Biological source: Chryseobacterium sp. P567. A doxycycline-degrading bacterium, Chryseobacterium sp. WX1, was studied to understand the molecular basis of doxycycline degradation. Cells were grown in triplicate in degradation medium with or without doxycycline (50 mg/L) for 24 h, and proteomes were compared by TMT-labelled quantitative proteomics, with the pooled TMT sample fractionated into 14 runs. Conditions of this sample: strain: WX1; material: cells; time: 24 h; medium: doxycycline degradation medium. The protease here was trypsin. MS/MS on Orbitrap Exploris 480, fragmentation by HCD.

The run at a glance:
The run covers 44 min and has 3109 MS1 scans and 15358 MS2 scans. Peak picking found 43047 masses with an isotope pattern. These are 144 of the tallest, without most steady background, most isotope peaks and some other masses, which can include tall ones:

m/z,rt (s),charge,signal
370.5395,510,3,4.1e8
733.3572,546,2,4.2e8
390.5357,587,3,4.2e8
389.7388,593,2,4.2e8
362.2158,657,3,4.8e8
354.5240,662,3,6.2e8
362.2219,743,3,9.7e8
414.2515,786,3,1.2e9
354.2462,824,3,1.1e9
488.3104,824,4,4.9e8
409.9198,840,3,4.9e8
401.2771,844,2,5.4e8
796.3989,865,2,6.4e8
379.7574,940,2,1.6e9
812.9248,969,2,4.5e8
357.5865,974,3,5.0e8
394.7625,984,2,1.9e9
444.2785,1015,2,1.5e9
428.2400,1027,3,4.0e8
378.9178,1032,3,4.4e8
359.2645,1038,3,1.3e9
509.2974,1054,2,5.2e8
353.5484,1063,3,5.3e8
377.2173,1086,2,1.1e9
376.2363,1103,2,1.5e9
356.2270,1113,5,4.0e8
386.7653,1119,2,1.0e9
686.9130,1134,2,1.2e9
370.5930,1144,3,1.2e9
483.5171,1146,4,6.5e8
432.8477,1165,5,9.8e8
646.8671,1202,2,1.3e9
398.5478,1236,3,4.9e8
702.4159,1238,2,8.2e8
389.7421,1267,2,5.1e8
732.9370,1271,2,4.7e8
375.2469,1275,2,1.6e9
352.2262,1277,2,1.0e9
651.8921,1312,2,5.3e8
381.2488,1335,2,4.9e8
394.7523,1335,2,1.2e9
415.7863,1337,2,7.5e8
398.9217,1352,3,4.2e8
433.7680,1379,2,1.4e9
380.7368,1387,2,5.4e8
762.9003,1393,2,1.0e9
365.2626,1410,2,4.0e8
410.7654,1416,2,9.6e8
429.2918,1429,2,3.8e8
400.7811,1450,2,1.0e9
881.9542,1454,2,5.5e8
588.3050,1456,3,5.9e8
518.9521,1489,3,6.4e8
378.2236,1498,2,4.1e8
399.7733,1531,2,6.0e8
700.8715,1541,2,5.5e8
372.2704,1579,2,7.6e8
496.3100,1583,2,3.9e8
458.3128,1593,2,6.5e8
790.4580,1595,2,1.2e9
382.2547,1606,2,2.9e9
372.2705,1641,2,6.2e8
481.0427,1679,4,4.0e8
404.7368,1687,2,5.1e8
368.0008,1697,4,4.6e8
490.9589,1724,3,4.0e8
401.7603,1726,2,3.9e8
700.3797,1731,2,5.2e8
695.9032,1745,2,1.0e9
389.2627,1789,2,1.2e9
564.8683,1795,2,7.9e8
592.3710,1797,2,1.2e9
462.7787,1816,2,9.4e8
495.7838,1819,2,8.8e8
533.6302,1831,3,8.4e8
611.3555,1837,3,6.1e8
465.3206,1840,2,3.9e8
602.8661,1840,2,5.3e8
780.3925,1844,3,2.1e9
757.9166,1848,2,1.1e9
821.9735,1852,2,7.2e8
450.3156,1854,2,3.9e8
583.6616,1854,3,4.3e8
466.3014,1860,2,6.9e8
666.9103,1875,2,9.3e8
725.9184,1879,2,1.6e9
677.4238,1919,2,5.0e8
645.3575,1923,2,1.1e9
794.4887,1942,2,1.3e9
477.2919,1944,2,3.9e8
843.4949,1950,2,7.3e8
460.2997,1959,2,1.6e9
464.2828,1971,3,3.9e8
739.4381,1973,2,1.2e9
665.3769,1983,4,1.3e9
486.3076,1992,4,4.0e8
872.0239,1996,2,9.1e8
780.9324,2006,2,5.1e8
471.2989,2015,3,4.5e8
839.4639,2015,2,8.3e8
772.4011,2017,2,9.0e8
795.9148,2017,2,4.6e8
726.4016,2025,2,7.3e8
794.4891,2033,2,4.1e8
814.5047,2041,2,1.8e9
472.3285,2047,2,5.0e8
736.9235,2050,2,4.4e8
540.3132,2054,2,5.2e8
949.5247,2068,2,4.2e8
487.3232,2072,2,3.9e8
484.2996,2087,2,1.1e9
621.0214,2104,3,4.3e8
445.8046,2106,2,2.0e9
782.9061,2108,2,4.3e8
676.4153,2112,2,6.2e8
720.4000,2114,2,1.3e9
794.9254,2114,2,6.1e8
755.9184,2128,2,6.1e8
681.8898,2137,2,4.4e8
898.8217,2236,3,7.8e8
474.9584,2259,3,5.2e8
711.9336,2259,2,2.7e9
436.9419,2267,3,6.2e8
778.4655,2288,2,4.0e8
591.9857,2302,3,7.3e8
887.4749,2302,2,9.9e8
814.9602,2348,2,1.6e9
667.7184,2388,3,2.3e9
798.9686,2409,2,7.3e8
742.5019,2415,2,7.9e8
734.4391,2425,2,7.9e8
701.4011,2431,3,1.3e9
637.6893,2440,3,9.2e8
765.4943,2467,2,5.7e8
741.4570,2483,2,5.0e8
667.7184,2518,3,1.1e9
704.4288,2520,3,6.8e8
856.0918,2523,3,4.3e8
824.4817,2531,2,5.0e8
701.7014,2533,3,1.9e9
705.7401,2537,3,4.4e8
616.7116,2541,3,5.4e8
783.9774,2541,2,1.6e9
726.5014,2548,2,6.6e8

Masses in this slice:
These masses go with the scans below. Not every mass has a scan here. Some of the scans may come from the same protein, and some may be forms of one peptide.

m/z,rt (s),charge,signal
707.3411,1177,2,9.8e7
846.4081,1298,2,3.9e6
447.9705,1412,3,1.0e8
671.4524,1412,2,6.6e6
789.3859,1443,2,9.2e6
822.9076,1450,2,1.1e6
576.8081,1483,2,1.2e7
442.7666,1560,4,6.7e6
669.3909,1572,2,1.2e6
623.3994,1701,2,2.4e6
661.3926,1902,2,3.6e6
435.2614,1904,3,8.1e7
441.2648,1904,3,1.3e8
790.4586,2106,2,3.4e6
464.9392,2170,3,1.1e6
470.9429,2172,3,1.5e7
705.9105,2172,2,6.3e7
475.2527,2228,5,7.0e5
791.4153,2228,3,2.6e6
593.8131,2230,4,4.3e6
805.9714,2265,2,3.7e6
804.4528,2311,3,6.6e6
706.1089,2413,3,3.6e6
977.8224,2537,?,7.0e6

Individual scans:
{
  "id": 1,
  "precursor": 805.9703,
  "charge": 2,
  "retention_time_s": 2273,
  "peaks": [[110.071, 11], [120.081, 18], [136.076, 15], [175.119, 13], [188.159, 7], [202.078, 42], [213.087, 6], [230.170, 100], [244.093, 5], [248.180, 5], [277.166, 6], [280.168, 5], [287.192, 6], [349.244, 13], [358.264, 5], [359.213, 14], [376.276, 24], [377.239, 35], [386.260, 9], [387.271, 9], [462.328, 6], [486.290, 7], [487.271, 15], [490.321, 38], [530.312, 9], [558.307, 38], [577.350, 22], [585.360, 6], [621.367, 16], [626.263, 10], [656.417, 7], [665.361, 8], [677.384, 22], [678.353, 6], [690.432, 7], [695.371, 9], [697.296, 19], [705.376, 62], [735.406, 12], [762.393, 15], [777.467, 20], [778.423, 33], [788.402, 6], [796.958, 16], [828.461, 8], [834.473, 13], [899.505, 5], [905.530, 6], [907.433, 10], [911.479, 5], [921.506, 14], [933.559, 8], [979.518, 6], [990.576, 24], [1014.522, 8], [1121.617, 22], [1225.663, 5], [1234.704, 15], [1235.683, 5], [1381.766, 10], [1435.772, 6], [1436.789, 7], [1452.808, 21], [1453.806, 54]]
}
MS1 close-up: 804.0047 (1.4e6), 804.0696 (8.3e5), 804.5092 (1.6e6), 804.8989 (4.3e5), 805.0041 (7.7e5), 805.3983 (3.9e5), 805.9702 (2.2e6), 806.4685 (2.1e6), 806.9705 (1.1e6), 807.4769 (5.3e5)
Sequences that fit: {"[TMT6plex]-FLMGGVSISNK[TMT6plex]": "confident"}
Marked peaks: 376.276 = y1, 577.350 = y3, 690.432 = y4, 777.467 = y5, 933.559 = y7, 990.576 = y8, 1234.704 = y10, 377.239 = b1, 490.321 = b2, 621.367 = b3, 735.406 = b5, 834.473 = b6, 921.506 = b7, 1121.617 = b9, 358.264 = y1-H2O, 349.244 = a1, 462.328 = a2, 796.958 = p-H2O²⁺, 120.081 = F immonium, 230.170 = tag ion

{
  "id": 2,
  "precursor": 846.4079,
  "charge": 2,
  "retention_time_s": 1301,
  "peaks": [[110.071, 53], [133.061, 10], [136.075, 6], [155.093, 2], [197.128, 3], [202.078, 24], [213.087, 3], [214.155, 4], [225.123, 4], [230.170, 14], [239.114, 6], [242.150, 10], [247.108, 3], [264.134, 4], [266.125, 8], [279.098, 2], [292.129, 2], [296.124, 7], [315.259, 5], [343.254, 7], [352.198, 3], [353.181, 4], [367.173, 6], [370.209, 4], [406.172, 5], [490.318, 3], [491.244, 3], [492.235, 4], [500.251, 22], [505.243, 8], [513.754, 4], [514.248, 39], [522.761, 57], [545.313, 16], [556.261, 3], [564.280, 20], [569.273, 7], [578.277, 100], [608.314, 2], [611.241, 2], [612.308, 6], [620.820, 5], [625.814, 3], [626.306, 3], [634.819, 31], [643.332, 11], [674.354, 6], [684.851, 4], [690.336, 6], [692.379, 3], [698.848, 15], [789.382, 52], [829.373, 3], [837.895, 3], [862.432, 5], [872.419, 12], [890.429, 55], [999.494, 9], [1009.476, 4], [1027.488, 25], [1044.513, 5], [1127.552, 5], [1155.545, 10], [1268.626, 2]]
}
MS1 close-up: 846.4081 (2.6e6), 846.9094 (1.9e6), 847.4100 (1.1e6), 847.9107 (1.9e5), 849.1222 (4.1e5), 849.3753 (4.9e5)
Sequences that fit: {"[TMT6plex]-ISDEDTHQLQYN": "confident"}
Marked peaks: 133.061 = y1, 296.124 = y2, 343.254 = b1, 545.313 = b3, 674.354 = b4, 789.382 = b5, 890.429 = b6, 1027.488 = b7, 514.248 = b7²⁺, 1155.545 = b8, 578.277 = b8²⁺, 1268.626 = b9, 634.819 = b9²⁺, 698.848 = b10²⁺, 279.098 = y2-NH3, 406.172 = y3-H2O, 872.419 = b6-H2O, 1009.476 = b7-H2O, 505.243 = b7-H2O²⁺, 569.273 = b8-H2O²⁺, 625.814 = b9-H2O²⁺, 626.306 = b9-NH3²⁺, 690.336 = b10-NH3²⁺, 315.259 = a1, 862.432 = a6, 999.494 = a7, 1127.552 = a8, 837.895 = p-NH3²⁺, 214.155 = QL-CO internal, 239.114 = TH internal, 242.150 = QL internal, 264.134 = QY-CO internal, 266.125 = HQ internal, 292.129 = QY internal, 367.173 = THQ internal, 370.209 = QLQ internal, 110.071 = H immonium, 136.075 = Y immonium, 230.170 = tag ion

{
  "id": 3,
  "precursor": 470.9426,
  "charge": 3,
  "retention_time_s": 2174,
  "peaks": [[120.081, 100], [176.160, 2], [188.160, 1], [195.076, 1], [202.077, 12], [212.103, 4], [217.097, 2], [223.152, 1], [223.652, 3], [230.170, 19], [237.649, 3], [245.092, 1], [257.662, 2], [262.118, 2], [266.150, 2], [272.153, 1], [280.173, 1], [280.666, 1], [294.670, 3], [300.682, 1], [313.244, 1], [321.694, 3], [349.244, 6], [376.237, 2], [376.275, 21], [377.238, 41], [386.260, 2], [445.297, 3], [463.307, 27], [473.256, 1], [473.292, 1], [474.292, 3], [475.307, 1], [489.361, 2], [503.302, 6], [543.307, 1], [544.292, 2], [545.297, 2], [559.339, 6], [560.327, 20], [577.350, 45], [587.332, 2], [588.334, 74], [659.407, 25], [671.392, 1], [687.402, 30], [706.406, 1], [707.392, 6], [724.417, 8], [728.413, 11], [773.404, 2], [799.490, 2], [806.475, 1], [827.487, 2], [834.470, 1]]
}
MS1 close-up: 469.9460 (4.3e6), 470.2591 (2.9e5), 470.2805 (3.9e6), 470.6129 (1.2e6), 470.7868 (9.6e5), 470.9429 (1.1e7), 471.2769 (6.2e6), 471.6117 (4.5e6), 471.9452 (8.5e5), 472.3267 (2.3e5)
Sequences that fit: {"[TMT6plex]-FPNVFNSK[TMT6plex]": "confident"}
Marked peaks: 376.275 = y1, 463.307 = y2, 577.350 = y3, 724.417 = y4, 377.238 = b1, 474.292 = b2, 588.334 = b3, 687.402 = b4, 834.470 = b5, 445.297 = y2-H2O, 223.152 = y2-H2O²⁺, 559.339 = y3-H2O, 560.327 = y3-NH3, 280.173 = y3-H2O²⁺, 280.666 = y3-NH3²⁺, 706.406 = y4-H2O, 707.392 = y4-NH3, 349.244 = a1, 659.407 = a4, 806.475 = a5, 212.103 = PN internal, 262.118 = FN internal, 120.081 = F immonium, 230.170 = tag ion

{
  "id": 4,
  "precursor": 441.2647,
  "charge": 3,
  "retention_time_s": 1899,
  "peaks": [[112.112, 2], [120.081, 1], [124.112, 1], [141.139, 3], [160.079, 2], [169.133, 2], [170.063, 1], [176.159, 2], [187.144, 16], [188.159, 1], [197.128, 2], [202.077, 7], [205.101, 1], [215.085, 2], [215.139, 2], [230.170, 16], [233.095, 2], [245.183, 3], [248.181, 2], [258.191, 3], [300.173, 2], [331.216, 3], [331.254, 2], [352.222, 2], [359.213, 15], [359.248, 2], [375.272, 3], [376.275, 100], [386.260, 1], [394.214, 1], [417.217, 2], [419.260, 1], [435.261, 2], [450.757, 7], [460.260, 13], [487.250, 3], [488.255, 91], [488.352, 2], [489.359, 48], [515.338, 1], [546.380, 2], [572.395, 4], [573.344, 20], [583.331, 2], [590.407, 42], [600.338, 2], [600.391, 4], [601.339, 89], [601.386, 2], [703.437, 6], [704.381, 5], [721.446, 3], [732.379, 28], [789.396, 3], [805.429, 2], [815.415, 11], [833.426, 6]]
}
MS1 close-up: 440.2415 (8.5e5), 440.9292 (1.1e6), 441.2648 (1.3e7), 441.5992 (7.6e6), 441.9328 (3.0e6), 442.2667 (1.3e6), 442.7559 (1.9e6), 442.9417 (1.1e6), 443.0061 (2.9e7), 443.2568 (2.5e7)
Sequences that fit: {"[TMT6plex]-EELMTLK[TMT6plex]": "fairly confident"}
Marked peaks: 376.275 = y1, 489.359 = y2, 245.183 = y2²⁺, 590.407 = y3, 721.446 = y4, 359.213 = b1, 488.255 = b2, 601.339 = b3, 732.379 = b4, 833.426 = b5, 359.248 = y1-NH3, 572.395 = y3-H2O, 703.437 = y4-H2O, 352.222 = y4-H2O²⁺, 583.331 = b3-H2O, 815.415 = b5-H2O, 331.216 = a1, 460.260 = a2, 573.344 = a3, 704.381 = a4, 805.429 = a5, 435.261 = p-H2O³⁺, 187.144 = TL-CO internal, 197.128 = TL-H2O internal, 205.101 = MT-CO internal, 215.085 = MT-H2O internal, 215.139 = TL internal, 233.095 = MT internal, 230.170 = tag ion

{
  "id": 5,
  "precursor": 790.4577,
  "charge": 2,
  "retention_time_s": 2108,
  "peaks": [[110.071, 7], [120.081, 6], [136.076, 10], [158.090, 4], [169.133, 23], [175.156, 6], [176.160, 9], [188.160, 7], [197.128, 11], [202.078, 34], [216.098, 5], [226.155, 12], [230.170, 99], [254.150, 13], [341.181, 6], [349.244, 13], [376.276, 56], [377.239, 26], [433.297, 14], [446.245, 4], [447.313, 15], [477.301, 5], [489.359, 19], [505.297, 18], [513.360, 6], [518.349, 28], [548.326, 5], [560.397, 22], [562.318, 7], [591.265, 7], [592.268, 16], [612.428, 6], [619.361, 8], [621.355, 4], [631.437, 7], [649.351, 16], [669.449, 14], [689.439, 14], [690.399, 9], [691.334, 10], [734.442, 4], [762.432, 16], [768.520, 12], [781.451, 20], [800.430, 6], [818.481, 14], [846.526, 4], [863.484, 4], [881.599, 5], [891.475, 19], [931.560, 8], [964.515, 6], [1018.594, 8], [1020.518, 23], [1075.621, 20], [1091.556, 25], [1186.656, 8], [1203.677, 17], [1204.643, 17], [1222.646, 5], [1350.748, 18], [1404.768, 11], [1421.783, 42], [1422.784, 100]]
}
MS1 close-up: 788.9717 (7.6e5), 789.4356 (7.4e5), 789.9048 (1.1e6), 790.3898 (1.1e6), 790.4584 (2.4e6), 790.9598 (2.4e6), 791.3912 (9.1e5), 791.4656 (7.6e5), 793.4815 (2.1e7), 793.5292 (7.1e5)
Sequences that fit: {"[TMT6plex]-FQGSLEEALK[TMT6plex]": "confident"}
Marked peaks: 376.276 = y1, 489.359 = y2, 560.397 = y3, 689.439 = y4, 818.481 = y5, 931.560 = y6, 1018.594 = y7, 1075.621 = y8, 1203.677 = y9, 377.239 = b1, 505.297 = b2, 562.318 = b3, 649.351 = b4, 762.432 = b5, 891.475 = b6, 1020.518 = b7, 1091.556 = b8, 1204.643 = b9, 1186.656 = y9-NH3, 349.244 = a1, 477.301 = a2, 621.355 = a4, 734.442 = a5, 863.484 = a6, 781.451 = p-H2O²⁺, 120.081 = F immonium, 230.170 = tag ion

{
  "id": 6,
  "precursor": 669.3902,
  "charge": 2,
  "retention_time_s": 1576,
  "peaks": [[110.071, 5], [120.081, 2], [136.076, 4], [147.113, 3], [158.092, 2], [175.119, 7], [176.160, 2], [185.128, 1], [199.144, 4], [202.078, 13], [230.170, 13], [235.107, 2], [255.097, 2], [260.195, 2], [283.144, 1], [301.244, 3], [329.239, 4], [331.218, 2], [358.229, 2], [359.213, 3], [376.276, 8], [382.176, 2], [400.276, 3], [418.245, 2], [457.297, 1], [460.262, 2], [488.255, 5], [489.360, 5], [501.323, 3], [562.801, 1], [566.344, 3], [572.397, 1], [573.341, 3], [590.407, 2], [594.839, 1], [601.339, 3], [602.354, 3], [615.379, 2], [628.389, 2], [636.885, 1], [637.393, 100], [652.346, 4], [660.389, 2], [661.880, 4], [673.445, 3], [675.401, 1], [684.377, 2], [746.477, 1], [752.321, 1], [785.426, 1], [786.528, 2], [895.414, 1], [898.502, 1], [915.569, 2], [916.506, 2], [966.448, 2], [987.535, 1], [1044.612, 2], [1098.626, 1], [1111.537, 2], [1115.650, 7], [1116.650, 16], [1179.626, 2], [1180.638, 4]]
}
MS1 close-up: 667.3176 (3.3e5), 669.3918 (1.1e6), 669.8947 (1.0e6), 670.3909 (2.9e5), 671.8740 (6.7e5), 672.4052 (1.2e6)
Against scan 4, this peptide measures about 15.99 Da heavier. Recurring here: scan 4's b1, b2, b3, y1, y2 and y3.
Sequences that fit: {"[TMT6plex]-EELM[Oxidation]TLK[TMT6plex]": "fairly confident"}
Marked peaks: 376.276 = y1, 489.360 = y2, 590.407 = y3, 359.213 = b1, 488.255 = b2, 601.339 = b3, 572.397 = y3-H2O, 673.445 = y4-CH4SO, 786.528 = y5-CH4SO, 915.569 = y6-CH4SO, 684.377 = b4-CH4SO, 785.426 = b5-CH4SO, 898.502 = b6-CH4SO, 331.218 = a1, 460.262 = a2, 573.341 = a3, 637.393 = p-CH4SO²⁺, 660.389 = p-H2O²⁺, 230.170 = tag ion

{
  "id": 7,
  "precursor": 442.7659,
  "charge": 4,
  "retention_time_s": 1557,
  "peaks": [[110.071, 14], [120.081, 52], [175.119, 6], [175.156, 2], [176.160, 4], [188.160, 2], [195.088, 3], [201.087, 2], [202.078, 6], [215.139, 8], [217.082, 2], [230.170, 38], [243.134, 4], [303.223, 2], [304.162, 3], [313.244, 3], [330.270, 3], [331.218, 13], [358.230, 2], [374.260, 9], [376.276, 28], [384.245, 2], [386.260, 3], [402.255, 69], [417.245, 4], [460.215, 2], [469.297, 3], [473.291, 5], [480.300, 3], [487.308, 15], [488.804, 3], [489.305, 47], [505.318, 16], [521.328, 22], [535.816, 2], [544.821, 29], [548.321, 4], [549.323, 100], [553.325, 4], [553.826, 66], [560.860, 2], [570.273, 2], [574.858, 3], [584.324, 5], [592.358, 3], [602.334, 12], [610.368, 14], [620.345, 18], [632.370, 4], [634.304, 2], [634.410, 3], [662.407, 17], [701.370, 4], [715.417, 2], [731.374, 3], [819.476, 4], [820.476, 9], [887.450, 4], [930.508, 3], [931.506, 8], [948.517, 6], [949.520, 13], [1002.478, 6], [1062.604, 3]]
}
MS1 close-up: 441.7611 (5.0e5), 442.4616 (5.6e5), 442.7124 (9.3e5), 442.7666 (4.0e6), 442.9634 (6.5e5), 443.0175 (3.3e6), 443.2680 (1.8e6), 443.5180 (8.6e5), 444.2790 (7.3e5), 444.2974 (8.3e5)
Sequences that fit: {"[TMT6plex]-TAFIEK[TMT6plex]DEK[TMT6plex]": "confident"}
Marked peaks: 376.276 = y1, 505.318 = y2, 620.345 = y3, 489.305 = y4²⁺, 553.826 = y5²⁺, 610.368 = y6²⁺, 331.218 = b1, 402.255 = b2, 549.323 = b3, 662.407 = b4, 574.858 = b6²⁺, 632.370 = b7²⁺, 487.308 = y2-H2O, 602.334 = y3-H2O, 480.300 = y4-H2O²⁺, 544.821 = y5-H2O²⁺, 384.245 = b2-H2O, 303.223 = a1, 374.260 = a2, 521.328 = a3, 634.410 = a4, 215.139 = IE-CO internal, 243.134 = IE internal, 473.291 = K[TMT6plex]D internal, 715.417 = IEK[TMT6plex]D internal, 731.374 = EK[TMT6plex]DE internal, 120.081 = F immonium, 230.170 = tag ion

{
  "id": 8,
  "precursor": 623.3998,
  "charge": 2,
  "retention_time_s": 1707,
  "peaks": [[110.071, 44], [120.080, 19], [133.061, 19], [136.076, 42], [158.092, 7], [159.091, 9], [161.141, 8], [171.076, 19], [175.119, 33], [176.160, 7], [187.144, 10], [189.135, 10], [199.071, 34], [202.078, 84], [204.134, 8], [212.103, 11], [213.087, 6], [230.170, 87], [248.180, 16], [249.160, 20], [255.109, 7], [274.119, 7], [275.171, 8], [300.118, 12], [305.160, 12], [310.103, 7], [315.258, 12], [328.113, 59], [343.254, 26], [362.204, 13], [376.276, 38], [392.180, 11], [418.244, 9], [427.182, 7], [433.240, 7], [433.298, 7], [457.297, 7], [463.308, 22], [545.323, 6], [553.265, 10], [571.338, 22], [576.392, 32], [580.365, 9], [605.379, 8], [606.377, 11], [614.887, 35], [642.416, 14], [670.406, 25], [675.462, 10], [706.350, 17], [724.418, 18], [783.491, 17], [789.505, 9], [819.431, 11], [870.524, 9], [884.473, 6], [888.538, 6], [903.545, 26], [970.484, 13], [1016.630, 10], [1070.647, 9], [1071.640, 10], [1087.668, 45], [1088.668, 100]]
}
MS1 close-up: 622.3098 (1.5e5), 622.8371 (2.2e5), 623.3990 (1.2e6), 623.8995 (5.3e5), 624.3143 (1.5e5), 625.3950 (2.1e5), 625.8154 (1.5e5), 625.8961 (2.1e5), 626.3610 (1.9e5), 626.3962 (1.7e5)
Sequences that fit: {"[TMT6plex]-LNNVLSK[TMT6plex]": "leaning", "[TMT6plex]-LNNVISK[TMT6plex]": "doubtful"}
Mass alone cannot separate the I and L versions.
Marked peaks, taking the likeliest candidate: 376.276 = y1, 463.308 = y2, 576.392 = y3, 675.462 = y4, 789.505 = y5, 903.545 = y6, 343.254 = b1, 457.297 = b2, 571.338 = b3, 670.406 = b4, 783.491 = b5, 870.524 = b6, 315.258 = a1, 642.416 = a4, 614.887 = p-NH3²⁺, 230.170 = tag ion

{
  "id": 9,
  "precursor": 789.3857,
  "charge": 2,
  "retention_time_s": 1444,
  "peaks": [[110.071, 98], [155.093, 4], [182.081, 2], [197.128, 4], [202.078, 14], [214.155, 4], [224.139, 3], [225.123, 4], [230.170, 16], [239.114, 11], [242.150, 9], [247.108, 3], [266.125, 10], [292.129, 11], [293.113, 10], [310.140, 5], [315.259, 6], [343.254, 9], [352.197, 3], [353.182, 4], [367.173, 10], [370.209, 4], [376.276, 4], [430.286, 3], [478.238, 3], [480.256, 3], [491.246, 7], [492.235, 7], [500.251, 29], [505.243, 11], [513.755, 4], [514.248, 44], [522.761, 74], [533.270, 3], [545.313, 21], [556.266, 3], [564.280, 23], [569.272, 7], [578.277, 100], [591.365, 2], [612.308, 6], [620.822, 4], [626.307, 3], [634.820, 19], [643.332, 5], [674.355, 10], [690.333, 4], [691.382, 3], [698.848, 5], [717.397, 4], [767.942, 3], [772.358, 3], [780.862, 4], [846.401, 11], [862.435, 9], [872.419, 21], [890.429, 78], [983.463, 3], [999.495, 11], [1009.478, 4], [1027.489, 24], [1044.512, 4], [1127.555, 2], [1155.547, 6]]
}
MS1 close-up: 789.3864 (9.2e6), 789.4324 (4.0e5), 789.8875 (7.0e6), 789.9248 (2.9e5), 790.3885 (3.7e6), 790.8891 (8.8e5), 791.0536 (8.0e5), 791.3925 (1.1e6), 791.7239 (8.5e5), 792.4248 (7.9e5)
Against scan 2, the neutral mass is about 114.04 Da lighter. The peaks in common include that scan's b4, b6, b7, b7²⁺, b8, b8²⁺, b9²⁺ and b10²⁺. Moved by the same mass: that scan's y2 to 182.081 (y1 here).
Sequences that fit: {"[TMT6plex]-ISDEDTHQLQY": "confident"}
Marked peaks: 182.081 = y1, 310.140 = y2, 343.254 = b1, 430.286 = b2, 545.313 = b3, 674.355 = b4, 890.429 = b6, 1027.489 = b7, 514.248 = b7²⁺, 1155.547 = b8, 578.277 = b8²⁺, 634.820 = b9²⁺, 698.848 = b10²⁺, 292.129 = y2-H2O, 293.113 = y2-NH3, 533.270 = y4-H2O, 772.358 = y6-NH3, 872.419 = b6-H2O, 1009.478 = b7-H2O, 505.243 = b7-H2O²⁺, 569.272 = b8-H2O²⁺, 626.307 = b9-NH3²⁺, 690.333 = b10-NH3²⁺, 315.259 = a1, 862.435 = a6, 999.495 = a7, 1127.555 = a8, 214.155 = QL-CO internal, 239.114 = TH internal, 242.150 = QL internal, 266.125 = HQ internal, 367.173 = THQ internal, 370.209 = QLQ internal, 480.256 = THQL internal, 110.071 = H immonium, 230.170 = tag ion

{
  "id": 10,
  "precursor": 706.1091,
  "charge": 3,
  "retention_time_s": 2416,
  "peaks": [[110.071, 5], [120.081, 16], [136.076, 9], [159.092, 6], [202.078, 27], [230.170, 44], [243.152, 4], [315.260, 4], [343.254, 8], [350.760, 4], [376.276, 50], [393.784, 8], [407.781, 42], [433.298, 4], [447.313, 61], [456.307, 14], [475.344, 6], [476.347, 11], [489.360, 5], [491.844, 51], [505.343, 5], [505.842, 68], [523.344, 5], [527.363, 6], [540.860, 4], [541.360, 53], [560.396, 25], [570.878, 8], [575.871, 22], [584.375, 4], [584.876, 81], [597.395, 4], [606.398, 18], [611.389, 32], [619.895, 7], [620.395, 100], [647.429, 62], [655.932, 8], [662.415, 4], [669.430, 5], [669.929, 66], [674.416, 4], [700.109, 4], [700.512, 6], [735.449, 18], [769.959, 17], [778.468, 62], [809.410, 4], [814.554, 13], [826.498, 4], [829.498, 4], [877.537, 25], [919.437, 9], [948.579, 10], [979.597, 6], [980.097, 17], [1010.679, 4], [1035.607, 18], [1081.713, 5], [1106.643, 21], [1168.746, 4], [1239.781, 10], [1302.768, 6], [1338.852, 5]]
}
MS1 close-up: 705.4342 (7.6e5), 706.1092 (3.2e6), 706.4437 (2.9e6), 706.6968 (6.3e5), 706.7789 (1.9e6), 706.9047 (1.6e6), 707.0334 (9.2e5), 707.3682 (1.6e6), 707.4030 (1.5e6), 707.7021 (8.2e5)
Sequences that fit: {"[TMT6plex]-LK[TMT6plex]NPVASAVMSIAK[TMT6plex]": "confident"}
Marked peaks: 376.276 = y1, 447.313 = y2, 560.396 = y3, 647.429 = y4, 778.468 = y5, 877.537 = y6, 948.579 = y7, 1035.607 = y8, 1106.643 = y9, 1302.768 = y11, 343.254 = b1, 700.512 = b2, 350.760 = b2²⁺, 814.554 = b3, 407.781 = b3²⁺, 456.307 = b4²⁺, 1010.679 = b5, 505.842 = b5²⁺, 1081.713 = b6, 541.360 = b6²⁺, 1168.746 = b7, 584.876 = b7²⁺, 1239.781 = b8, 620.395 = b8²⁺, 1338.852 = b9, 669.929 = b9²⁺, 735.449 = b10²⁺, 575.871 = b7-H2O²⁺, 611.389 = b8-H2O²⁺, 769.959 = b11-H2O²⁺, 826.498 = b12-H2O²⁺, 315.260 = a1, 700.109 = p-H2O³⁺, 230.170 = tag ion

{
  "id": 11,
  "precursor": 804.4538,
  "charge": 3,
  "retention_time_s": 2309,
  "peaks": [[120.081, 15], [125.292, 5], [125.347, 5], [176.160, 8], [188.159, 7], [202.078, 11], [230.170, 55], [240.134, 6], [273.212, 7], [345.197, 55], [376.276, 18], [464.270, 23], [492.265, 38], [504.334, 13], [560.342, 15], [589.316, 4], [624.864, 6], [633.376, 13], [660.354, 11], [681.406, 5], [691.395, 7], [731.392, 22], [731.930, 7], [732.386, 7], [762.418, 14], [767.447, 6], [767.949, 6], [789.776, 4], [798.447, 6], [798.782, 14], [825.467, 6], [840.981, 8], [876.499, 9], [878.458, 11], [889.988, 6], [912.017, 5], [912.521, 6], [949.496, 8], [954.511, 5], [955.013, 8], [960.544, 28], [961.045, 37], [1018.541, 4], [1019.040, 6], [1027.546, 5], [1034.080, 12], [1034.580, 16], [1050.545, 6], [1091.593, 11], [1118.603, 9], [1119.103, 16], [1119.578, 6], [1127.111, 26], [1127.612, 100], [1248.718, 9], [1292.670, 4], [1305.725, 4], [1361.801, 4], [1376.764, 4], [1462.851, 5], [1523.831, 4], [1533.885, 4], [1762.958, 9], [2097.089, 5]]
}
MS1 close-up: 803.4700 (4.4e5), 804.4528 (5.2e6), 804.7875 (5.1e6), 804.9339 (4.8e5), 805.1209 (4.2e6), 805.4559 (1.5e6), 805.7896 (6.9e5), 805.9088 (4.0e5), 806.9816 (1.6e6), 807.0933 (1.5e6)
Sequences that fit: {"[TMT6plex]-DFPAAFATIEK[TMT6plex]EEQK[TMT6plex]": "confident"}
Marked peaks: 376.276 = y1, 504.334 = y2, 633.376 = y3, 762.418 = y4, 560.342 = y5²⁺, 1248.718 = y6, 624.864 = y6²⁺, 1361.801 = y7, 681.406 = y7²⁺, 1462.851 = y8, 731.930 = y8²⁺, 1533.885 = y9, 767.447 = y9²⁺, 840.981 = y10²⁺, 876.499 = y11²⁺, 912.017 = y12²⁺, 960.544 = y13²⁺, 1034.080 = y14²⁺, 345.197 = b1, 492.265 = b2, 589.316 = b3, 660.354 = b4, 731.392 = b5, 878.458 = b6, 949.496 = b7, 1050.545 = b8, 1292.670 = b10, 825.467 = b11²⁺, 889.988 = b12²⁺, 954.511 = b13²⁺, 1018.541 = b14²⁺, 464.270 = a2, 798.447 = p-H2O³⁺, 798.782 = p-NH3³⁺, 240.134 = PAA internal, 120.081 = F immonium, 230.170 = tag ion, 767.949 = y9²⁺ isotope, 912.521 = y12²⁺ isotope, 955.013 = b13²⁺ isotope, 961.045 = y13²⁺ isotope, 1019.040 = b14²⁺ isotope, 1034.580 = y14²⁺ isotope

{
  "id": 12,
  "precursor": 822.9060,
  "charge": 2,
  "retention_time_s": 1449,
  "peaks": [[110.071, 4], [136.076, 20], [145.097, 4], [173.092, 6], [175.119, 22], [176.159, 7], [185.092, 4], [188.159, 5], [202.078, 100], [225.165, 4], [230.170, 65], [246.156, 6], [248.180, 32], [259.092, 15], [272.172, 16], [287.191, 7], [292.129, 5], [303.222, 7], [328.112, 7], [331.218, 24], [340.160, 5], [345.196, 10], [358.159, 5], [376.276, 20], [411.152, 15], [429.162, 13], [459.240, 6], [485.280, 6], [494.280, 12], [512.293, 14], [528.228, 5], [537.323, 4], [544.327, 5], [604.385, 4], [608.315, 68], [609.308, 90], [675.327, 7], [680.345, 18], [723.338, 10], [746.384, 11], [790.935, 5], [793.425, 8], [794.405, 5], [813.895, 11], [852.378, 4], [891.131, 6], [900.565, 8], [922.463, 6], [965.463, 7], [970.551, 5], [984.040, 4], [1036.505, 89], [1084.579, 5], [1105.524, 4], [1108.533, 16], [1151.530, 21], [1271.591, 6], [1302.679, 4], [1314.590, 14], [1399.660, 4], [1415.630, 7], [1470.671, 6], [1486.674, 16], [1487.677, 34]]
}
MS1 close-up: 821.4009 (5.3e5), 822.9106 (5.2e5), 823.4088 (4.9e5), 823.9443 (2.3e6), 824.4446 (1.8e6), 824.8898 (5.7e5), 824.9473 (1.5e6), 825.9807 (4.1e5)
Sequences that fit: {"[TMT6plex]-TYN[Deamidated]AIEN[Deamidated]AYQAR": "confident"}
Marked peaks: 175.119 = y1, 246.156 = y2, 608.315 = y5, 723.338 = y6, 852.378 = y7, 965.463 = y8, 1036.505 = y9, 1151.530 = y10, 1314.590 = y11, 331.218 = b1, 494.280 = b2, 609.308 = b3, 680.345 = b4, 793.425 = b5, 922.463 = b6, 1108.533 = b8, 1271.591 = b9, 1399.660 = b10, 1470.671 = b11, 303.222 = a1, 813.895 = p-H2O²⁺, 292.129 = YQ internal, 358.159 = IEN[Deamidated] internal, 136.076 = Y immonium, 230.170 = tag ion

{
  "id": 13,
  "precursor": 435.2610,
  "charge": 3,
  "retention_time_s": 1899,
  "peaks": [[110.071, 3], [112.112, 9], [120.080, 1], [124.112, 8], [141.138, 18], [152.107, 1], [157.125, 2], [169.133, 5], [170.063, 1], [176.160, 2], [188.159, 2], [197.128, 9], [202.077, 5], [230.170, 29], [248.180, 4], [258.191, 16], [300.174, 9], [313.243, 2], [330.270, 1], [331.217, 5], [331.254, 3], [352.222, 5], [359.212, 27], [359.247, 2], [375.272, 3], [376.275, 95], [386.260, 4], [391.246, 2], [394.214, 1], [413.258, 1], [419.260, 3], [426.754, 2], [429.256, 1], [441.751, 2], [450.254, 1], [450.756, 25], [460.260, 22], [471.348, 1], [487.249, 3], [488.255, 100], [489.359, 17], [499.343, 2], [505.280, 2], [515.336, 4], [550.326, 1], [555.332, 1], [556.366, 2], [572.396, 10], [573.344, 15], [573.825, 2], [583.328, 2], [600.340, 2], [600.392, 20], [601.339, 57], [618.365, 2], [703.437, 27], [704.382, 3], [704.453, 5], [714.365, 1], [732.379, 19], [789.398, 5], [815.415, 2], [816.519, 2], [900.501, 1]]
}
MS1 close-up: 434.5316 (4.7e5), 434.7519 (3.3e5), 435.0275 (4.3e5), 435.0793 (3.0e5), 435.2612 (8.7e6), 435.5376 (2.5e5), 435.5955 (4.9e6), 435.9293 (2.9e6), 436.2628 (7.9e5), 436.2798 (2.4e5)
Against scan 4, this peptide measures about 18.01 Da lighter. Shared peaks include that scan's b1, b2, b3, b4, y1 and y2. Moved by the same mass: that scan's b5 to 815.415, y3 to 572.396, y4 to 703.437.
Sequences that fit: {"[TMT6plex]-EELMT[Dehydrated]LK[TMT6plex]": "fairly confident"}
Marked peaks: 376.275 = y1, 489.359 = y2, 572.396 = y3, 703.437 = y4, 352.222 = y4²⁺, 816.519 = y5, 359.212 = b1, 488.255 = b2, 601.339 = b3, 732.379 = b4, 815.415 = b5, 359.247 = y1-NH3, 471.348 = y2-H2O, 583.328 = b3-H2O, 714.365 = b4-H2O, 331.217 = a1, 460.260 = a2, 573.344 = a3, 704.382 = a4, 429.256 = p-H2O³⁺, 169.133 = T[Dehydrated]L-CO internal, 197.128 = T[Dehydrated]L internal, 230.170 = tag ion

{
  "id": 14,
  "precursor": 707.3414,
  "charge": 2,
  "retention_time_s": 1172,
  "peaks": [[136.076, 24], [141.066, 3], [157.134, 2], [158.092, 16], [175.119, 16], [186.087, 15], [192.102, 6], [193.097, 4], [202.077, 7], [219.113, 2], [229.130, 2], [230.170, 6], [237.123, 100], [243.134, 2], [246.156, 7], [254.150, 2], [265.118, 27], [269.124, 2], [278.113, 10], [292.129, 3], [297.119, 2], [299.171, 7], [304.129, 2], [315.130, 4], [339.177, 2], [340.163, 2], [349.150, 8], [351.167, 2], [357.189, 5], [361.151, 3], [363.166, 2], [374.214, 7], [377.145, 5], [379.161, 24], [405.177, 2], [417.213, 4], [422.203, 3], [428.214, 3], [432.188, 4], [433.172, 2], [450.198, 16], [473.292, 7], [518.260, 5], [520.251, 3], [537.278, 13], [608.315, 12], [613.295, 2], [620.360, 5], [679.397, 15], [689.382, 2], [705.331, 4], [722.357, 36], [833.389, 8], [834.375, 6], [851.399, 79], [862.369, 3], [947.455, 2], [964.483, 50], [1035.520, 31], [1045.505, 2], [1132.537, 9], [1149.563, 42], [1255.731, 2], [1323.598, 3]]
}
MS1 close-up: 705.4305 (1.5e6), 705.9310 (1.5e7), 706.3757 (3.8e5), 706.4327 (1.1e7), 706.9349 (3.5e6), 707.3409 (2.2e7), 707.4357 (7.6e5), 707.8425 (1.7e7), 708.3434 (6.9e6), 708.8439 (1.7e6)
Relative to scan 12, this peptide measures about 231.13 Da lighter. The peaks in common include that scan's y1, y2 and y5.
Sequences that fit: {"TYNAIENAYQAR": "confident"}
Marked peaks: 175.119 = y1, 246.156 = y2, 374.214 = y3, 537.278 = y4, 608.315 = y5, 722.357 = y6, 851.399 = y7, 964.483 = y8, 1035.520 = y9, 518.260 = y9²⁺, 1149.563 = y10, 265.118 = b2, 379.161 = b3, 450.198 = b4, 158.092 = y1-NH3, 229.130 = y2-NH3, 357.189 = y3-NH3, 520.251 = y4-NH3, 705.331 = y6-NH3, 833.389 = y7-H2O, 834.375 = y7-NH3, 947.455 = y8-NH3, 1132.537 = y10-NH3, 361.151 = b3-H2O, 432.188 = b4-H2O, 433.172 = b4-NH3, 237.123 = a2, 351.167 = a3, 422.203 = a4, 186.087 = NA internal, 243.134 = IE internal, 278.113 = YN internal, 292.129 = YQ internal, 297.119 = ENA-H2O internal, 299.171 = NAI internal, 315.130 = ENA internal, 349.150 = YNA internal, 363.166 = AYQ internal, 428.214 = NAIE internal, 136.076 = Y immonium

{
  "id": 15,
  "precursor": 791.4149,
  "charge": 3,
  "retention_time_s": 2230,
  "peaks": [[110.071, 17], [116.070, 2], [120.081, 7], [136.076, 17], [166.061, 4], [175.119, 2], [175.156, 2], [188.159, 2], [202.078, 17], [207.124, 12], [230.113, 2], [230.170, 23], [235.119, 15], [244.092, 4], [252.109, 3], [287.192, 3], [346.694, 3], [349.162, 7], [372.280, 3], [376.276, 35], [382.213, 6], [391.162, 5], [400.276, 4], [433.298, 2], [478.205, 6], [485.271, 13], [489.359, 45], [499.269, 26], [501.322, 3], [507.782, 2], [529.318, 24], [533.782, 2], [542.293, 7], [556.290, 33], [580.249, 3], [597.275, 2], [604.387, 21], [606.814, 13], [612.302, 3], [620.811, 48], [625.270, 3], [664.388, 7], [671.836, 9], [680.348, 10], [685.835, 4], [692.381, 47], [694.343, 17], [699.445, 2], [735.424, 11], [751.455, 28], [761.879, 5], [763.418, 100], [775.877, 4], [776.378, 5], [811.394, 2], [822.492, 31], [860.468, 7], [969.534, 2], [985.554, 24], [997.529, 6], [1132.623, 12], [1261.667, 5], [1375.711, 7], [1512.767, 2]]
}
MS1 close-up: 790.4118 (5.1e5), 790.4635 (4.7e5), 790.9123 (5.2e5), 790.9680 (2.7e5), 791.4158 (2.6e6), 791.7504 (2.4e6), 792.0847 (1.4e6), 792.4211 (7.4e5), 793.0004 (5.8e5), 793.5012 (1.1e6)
Sequences that fit: {"[TMT6plex]-GIEYAPHNEFYAFDIK[TMT6plex]": "confident"}
Marked peaks: 376.276 = y1, 489.359 = y2, 604.387 = y3, 751.455 = y4, 822.492 = y5, 985.554 = y6, 1132.623 = y7, 1261.667 = y8, 1375.711 = y9, 1512.767 = y10, 287.192 = b1, 400.276 = b2, 529.318 = b3, 692.381 = b4, 763.418 = b5, 860.468 = b6, 997.529 = b7, 499.269 = b7²⁺, 556.290 = b8²⁺, 620.811 = b9²⁺, 694.343 = b10²⁺, 775.877 = b11²⁺, 811.394 = b12²⁺, 612.302 = b9-NH3²⁺, 685.835 = b10-NH3²⁺, 372.280 = a2, 501.322 = a3, 664.388 = a4, 735.424 = a5, 969.534 = a7, 207.124 = PH-CO internal, 235.119 = PH internal, 244.092 = NE internal, 252.109 = HN internal, 349.162 = PHN internal, 391.162 = NEF internal, 478.205 = PHNE internal, 625.270 = PHNEF internal, 110.071 = H immonium, 120.081 = F immonium, 136.076 = Y immonium, 230.170 = tag ion, 776.378 = b11²⁺ isotope

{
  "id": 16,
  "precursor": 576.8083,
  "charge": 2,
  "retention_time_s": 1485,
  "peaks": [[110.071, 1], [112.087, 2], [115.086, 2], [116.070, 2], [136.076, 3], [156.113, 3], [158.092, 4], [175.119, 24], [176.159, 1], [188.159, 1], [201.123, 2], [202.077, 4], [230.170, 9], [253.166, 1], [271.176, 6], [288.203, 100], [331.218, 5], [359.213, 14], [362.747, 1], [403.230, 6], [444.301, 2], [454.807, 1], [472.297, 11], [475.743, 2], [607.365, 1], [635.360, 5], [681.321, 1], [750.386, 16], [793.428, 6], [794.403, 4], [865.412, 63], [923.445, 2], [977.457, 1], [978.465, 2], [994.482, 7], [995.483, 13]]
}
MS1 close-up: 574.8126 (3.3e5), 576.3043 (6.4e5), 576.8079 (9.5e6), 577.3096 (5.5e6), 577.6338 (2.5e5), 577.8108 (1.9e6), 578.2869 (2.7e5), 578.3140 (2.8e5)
Sequences that fit: {"[TMT6plex]-ELYDDIR": "leaning", "[TMT6plex]-ELYDDLR": "doubtful"}
Mass alone cannot separate the I and L versions.
Marked peaks, taking the likeliest candidate: 175.119 = y1, 288.203 = y2, 403.230 = y3, 681.321 = y5, 794.403 = y6, 359.213 = b1, 472.297 = b2, 635.360 = b3, 750.386 = b4, 865.412 = b5, 158.092 = y1-NH3, 271.176 = y2-NH3, 331.218 = a1, 444.301 = a2, 607.365 = a3, 112.087 = R-NH3 immonium, 136.076 = Y immonium, 230.170 = tag ion

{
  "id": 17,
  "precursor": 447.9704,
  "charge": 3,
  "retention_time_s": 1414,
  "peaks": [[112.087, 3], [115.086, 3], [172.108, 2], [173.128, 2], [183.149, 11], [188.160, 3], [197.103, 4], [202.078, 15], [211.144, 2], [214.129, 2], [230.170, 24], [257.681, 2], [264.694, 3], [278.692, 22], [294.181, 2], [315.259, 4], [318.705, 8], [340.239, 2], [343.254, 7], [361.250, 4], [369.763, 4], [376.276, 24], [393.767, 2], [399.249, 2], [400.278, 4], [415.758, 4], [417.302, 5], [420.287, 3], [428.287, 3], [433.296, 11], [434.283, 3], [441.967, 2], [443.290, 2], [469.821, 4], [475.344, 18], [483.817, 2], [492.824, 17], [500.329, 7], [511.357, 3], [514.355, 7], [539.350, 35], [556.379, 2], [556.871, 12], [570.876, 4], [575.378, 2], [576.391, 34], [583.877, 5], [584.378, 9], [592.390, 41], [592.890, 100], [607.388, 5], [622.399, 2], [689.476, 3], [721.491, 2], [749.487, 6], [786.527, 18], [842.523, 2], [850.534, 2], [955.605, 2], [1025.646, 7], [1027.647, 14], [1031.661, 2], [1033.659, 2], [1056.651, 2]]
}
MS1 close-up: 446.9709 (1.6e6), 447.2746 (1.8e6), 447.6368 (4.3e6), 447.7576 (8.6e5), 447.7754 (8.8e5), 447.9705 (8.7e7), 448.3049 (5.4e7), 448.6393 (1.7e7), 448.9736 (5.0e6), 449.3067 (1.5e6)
Sequences that fit: {"[TMT6plex]-IGRPITVK[TMT6plex]": "confident"}
Marked peaks: 376.276 = y1, 475.344 = y2, 576.391 = y3, 689.476 = y4, 786.527 = y5, 393.767 = y5²⁺, 500.329 = y7²⁺, 343.254 = b1, 400.278 = b2, 556.379 = b3, 278.692 = b3²⁺, 434.283 = b6²⁺, 483.817 = b7²⁺, 539.350 = b3-NH3, 318.705 = b4-NH3²⁺, 749.487 = b5-NH3, 850.534 = b6-NH3, 315.259 = a1, 441.967 = p-H2O³⁺, 112.087 = R-NH3 immonium, 230.170 = tag ion

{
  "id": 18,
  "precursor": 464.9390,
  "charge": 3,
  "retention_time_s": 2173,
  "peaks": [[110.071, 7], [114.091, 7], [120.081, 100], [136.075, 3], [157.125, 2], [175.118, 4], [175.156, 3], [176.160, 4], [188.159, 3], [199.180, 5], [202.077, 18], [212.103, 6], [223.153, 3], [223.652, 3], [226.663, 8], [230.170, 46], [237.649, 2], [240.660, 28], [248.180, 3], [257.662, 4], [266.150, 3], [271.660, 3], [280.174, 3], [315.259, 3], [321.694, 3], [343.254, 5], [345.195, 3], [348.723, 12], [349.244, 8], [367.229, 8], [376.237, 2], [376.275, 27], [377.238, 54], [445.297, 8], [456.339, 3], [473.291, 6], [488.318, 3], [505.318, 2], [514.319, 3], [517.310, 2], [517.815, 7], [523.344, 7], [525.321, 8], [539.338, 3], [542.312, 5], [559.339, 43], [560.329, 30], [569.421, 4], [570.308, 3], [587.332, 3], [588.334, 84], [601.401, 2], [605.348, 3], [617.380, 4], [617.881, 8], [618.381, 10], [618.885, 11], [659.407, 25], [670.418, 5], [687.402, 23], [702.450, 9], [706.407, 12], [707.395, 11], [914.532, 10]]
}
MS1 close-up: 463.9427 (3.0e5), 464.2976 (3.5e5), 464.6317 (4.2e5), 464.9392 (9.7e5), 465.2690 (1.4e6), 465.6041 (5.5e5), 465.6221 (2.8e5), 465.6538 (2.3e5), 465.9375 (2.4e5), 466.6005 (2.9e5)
Relative to scan 3, this peptide measures about 18.01 Da lighter. Recurring here: that scan's b1, b3, b4 and y1. Moved by the same mass: that scan's y2 to 445.297, y3 to 559.339, y4 to 706.407.
Sequences that fit: {"[TMT6plex]-FPNVFNS[Dehydrated]K[TMT6plex]": "fairly confident"}
Marked peaks: 376.275 = y1, 445.297 = y2, 223.153 = y2²⁺, 559.339 = y3, 280.174 = y3²⁺, 706.407 = y4, 377.238 = b1, 588.334 = b3, 687.402 = b4, 542.312 = y3-NH3, 271.660 = y3-NH3²⁺, 345.195 = y4-NH3²⁺, 349.244 = a1, 659.407 = a4, 212.103 = PN internal, 120.081 = F immonium, 230.170 = tag ion

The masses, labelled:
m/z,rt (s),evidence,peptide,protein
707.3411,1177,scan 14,TYNAIENAYQAR,RNA ligase (ATP) (A0A411DPP0)
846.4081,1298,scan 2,[TMT6plex]-ISDEDTHQLQYN,Aromatic amino acid lyase (A0A411DNT8)
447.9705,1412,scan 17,[TMT6plex]-IGRPITVK[TMT6plex],Lysophospholipid acyltransferase family protein (A0A411DJ29)
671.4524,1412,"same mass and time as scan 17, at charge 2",[TMT6plex]-IGRPITVK[TMT6plex],Lysophospholipid acyltransferase family protein (A0A411DJ29)
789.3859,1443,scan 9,[TMT6plex]-ISDEDTHQLQY,Aromatic amino acid lyase (A0A411DNT8)
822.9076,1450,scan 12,[TMT6plex]-TYN[Deamidated]AIEN[Deamidated]AYQAR,RNA ligase (ATP) (A0A411DPP0)
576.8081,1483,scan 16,[TMT6plex]-ELYDDIR (I or L uncertain),Aromatic amino acid lyase (A0A411DNT8)
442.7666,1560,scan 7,[TMT6plex]-TAFIEK[TMT6plex]DEK[TMT6plex],RNA ligase (ATP) (A0A411DPP0)
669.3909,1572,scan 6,[TMT6plex]-EELM[Oxidation]TLK[TMT6plex],RNA ligase (ATP) (A0A411DPP0)
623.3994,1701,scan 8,[TMT6plex]-LNNVLSK[TMT6plex] (I or L uncertain),RNA ligase (ATP) (A0A411DPP0)
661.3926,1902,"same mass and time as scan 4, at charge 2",[TMT6plex]-EELMTLK[TMT6plex],RNA ligase (ATP) (A0A411DPP0)
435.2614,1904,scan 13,[TMT6plex]-EELMT[Dehydrated]LK[TMT6plex],RNA ligase (ATP) (A0A411DPP0)
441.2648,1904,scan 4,[TMT6plex]-EELMTLK[TMT6plex],RNA ligase (ATP) (A0A411DPP0)
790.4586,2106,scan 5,[TMT6plex]-FQGSLEEALK[TMT6plex],RNA ligase (ATP) (A0A411DPP0)
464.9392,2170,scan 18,[TMT6plex]-FPNVFNS[Dehydrated]K[TMT6plex],RNA ligase (ATP) (A0A411DPP0)
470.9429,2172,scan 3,[TMT6plex]-FPNVFNSK[TMT6plex],RNA ligase (ATP) (A0A411DPP0)
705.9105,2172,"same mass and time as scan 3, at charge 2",[TMT6plex]-FPNVFNSK[TMT6plex],RNA ligase (ATP) (A0A411DPP0)
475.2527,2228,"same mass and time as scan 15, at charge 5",[TMT6plex]-GIEYAPHNEFYAFDIK[TMT6plex],a variant or close relative of RNA ligase (ATP) (A0A411DPP0)
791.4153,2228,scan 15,[TMT6plex]-GIEYAPHNEFYAFDIK[TMT6plex],a variant or close relative of RNA ligase (ATP) (A0A411DPP0)
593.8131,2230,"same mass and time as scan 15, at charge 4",[TMT6plex]-GIEYAPHNEFYAFDIK[TMT6plex],a variant or close relative of RNA ligase (ATP) (A0A411DPP0)
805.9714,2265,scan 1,[TMT6plex]-FLMGGVSISNK[TMT6plex],Lysophospholipid acyltransferase family protein (A0A411DJ29)
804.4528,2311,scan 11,[TMT6plex]-DFPAAFATIEK[TMT6plex]EEQK[TMT6plex],a variant or close relative of RNA ligase (ATP) (A0A411DPP0)
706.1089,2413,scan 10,[TMT6plex]-LK[TMT6plex]NPVASAVMSIAK[TMT6plex],Lysophospholipid acyltransferase family protein (A0A411DJ29)
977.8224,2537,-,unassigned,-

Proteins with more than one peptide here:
- Scans 1, 10 and 17: 3 peptides of Lysophospholipid acyltransferase family protein (EU348_03975, A0A411DJ29, Chryseobacterium indologenes). These scans cover residues 21-34, 240-247 and 469-479 of its 613 residues.
- Scans 2, 9 and 16: 3 peptides of Aromatic amino acid lyase (EU348_12955, A0A411DNT8, Chryseobacterium indologenes). These scans cover residues 64-75 and 475-481 of its 507 residues.
- Scans 3, 4, 5, 6, 7, 8, 11, 12, 13, 14, 15 and 18: 8 peptides of RNA ligase (ATP) (EU348_14590, A0A411DPP0, Chryseobacterium indologenes) or of its close relatives.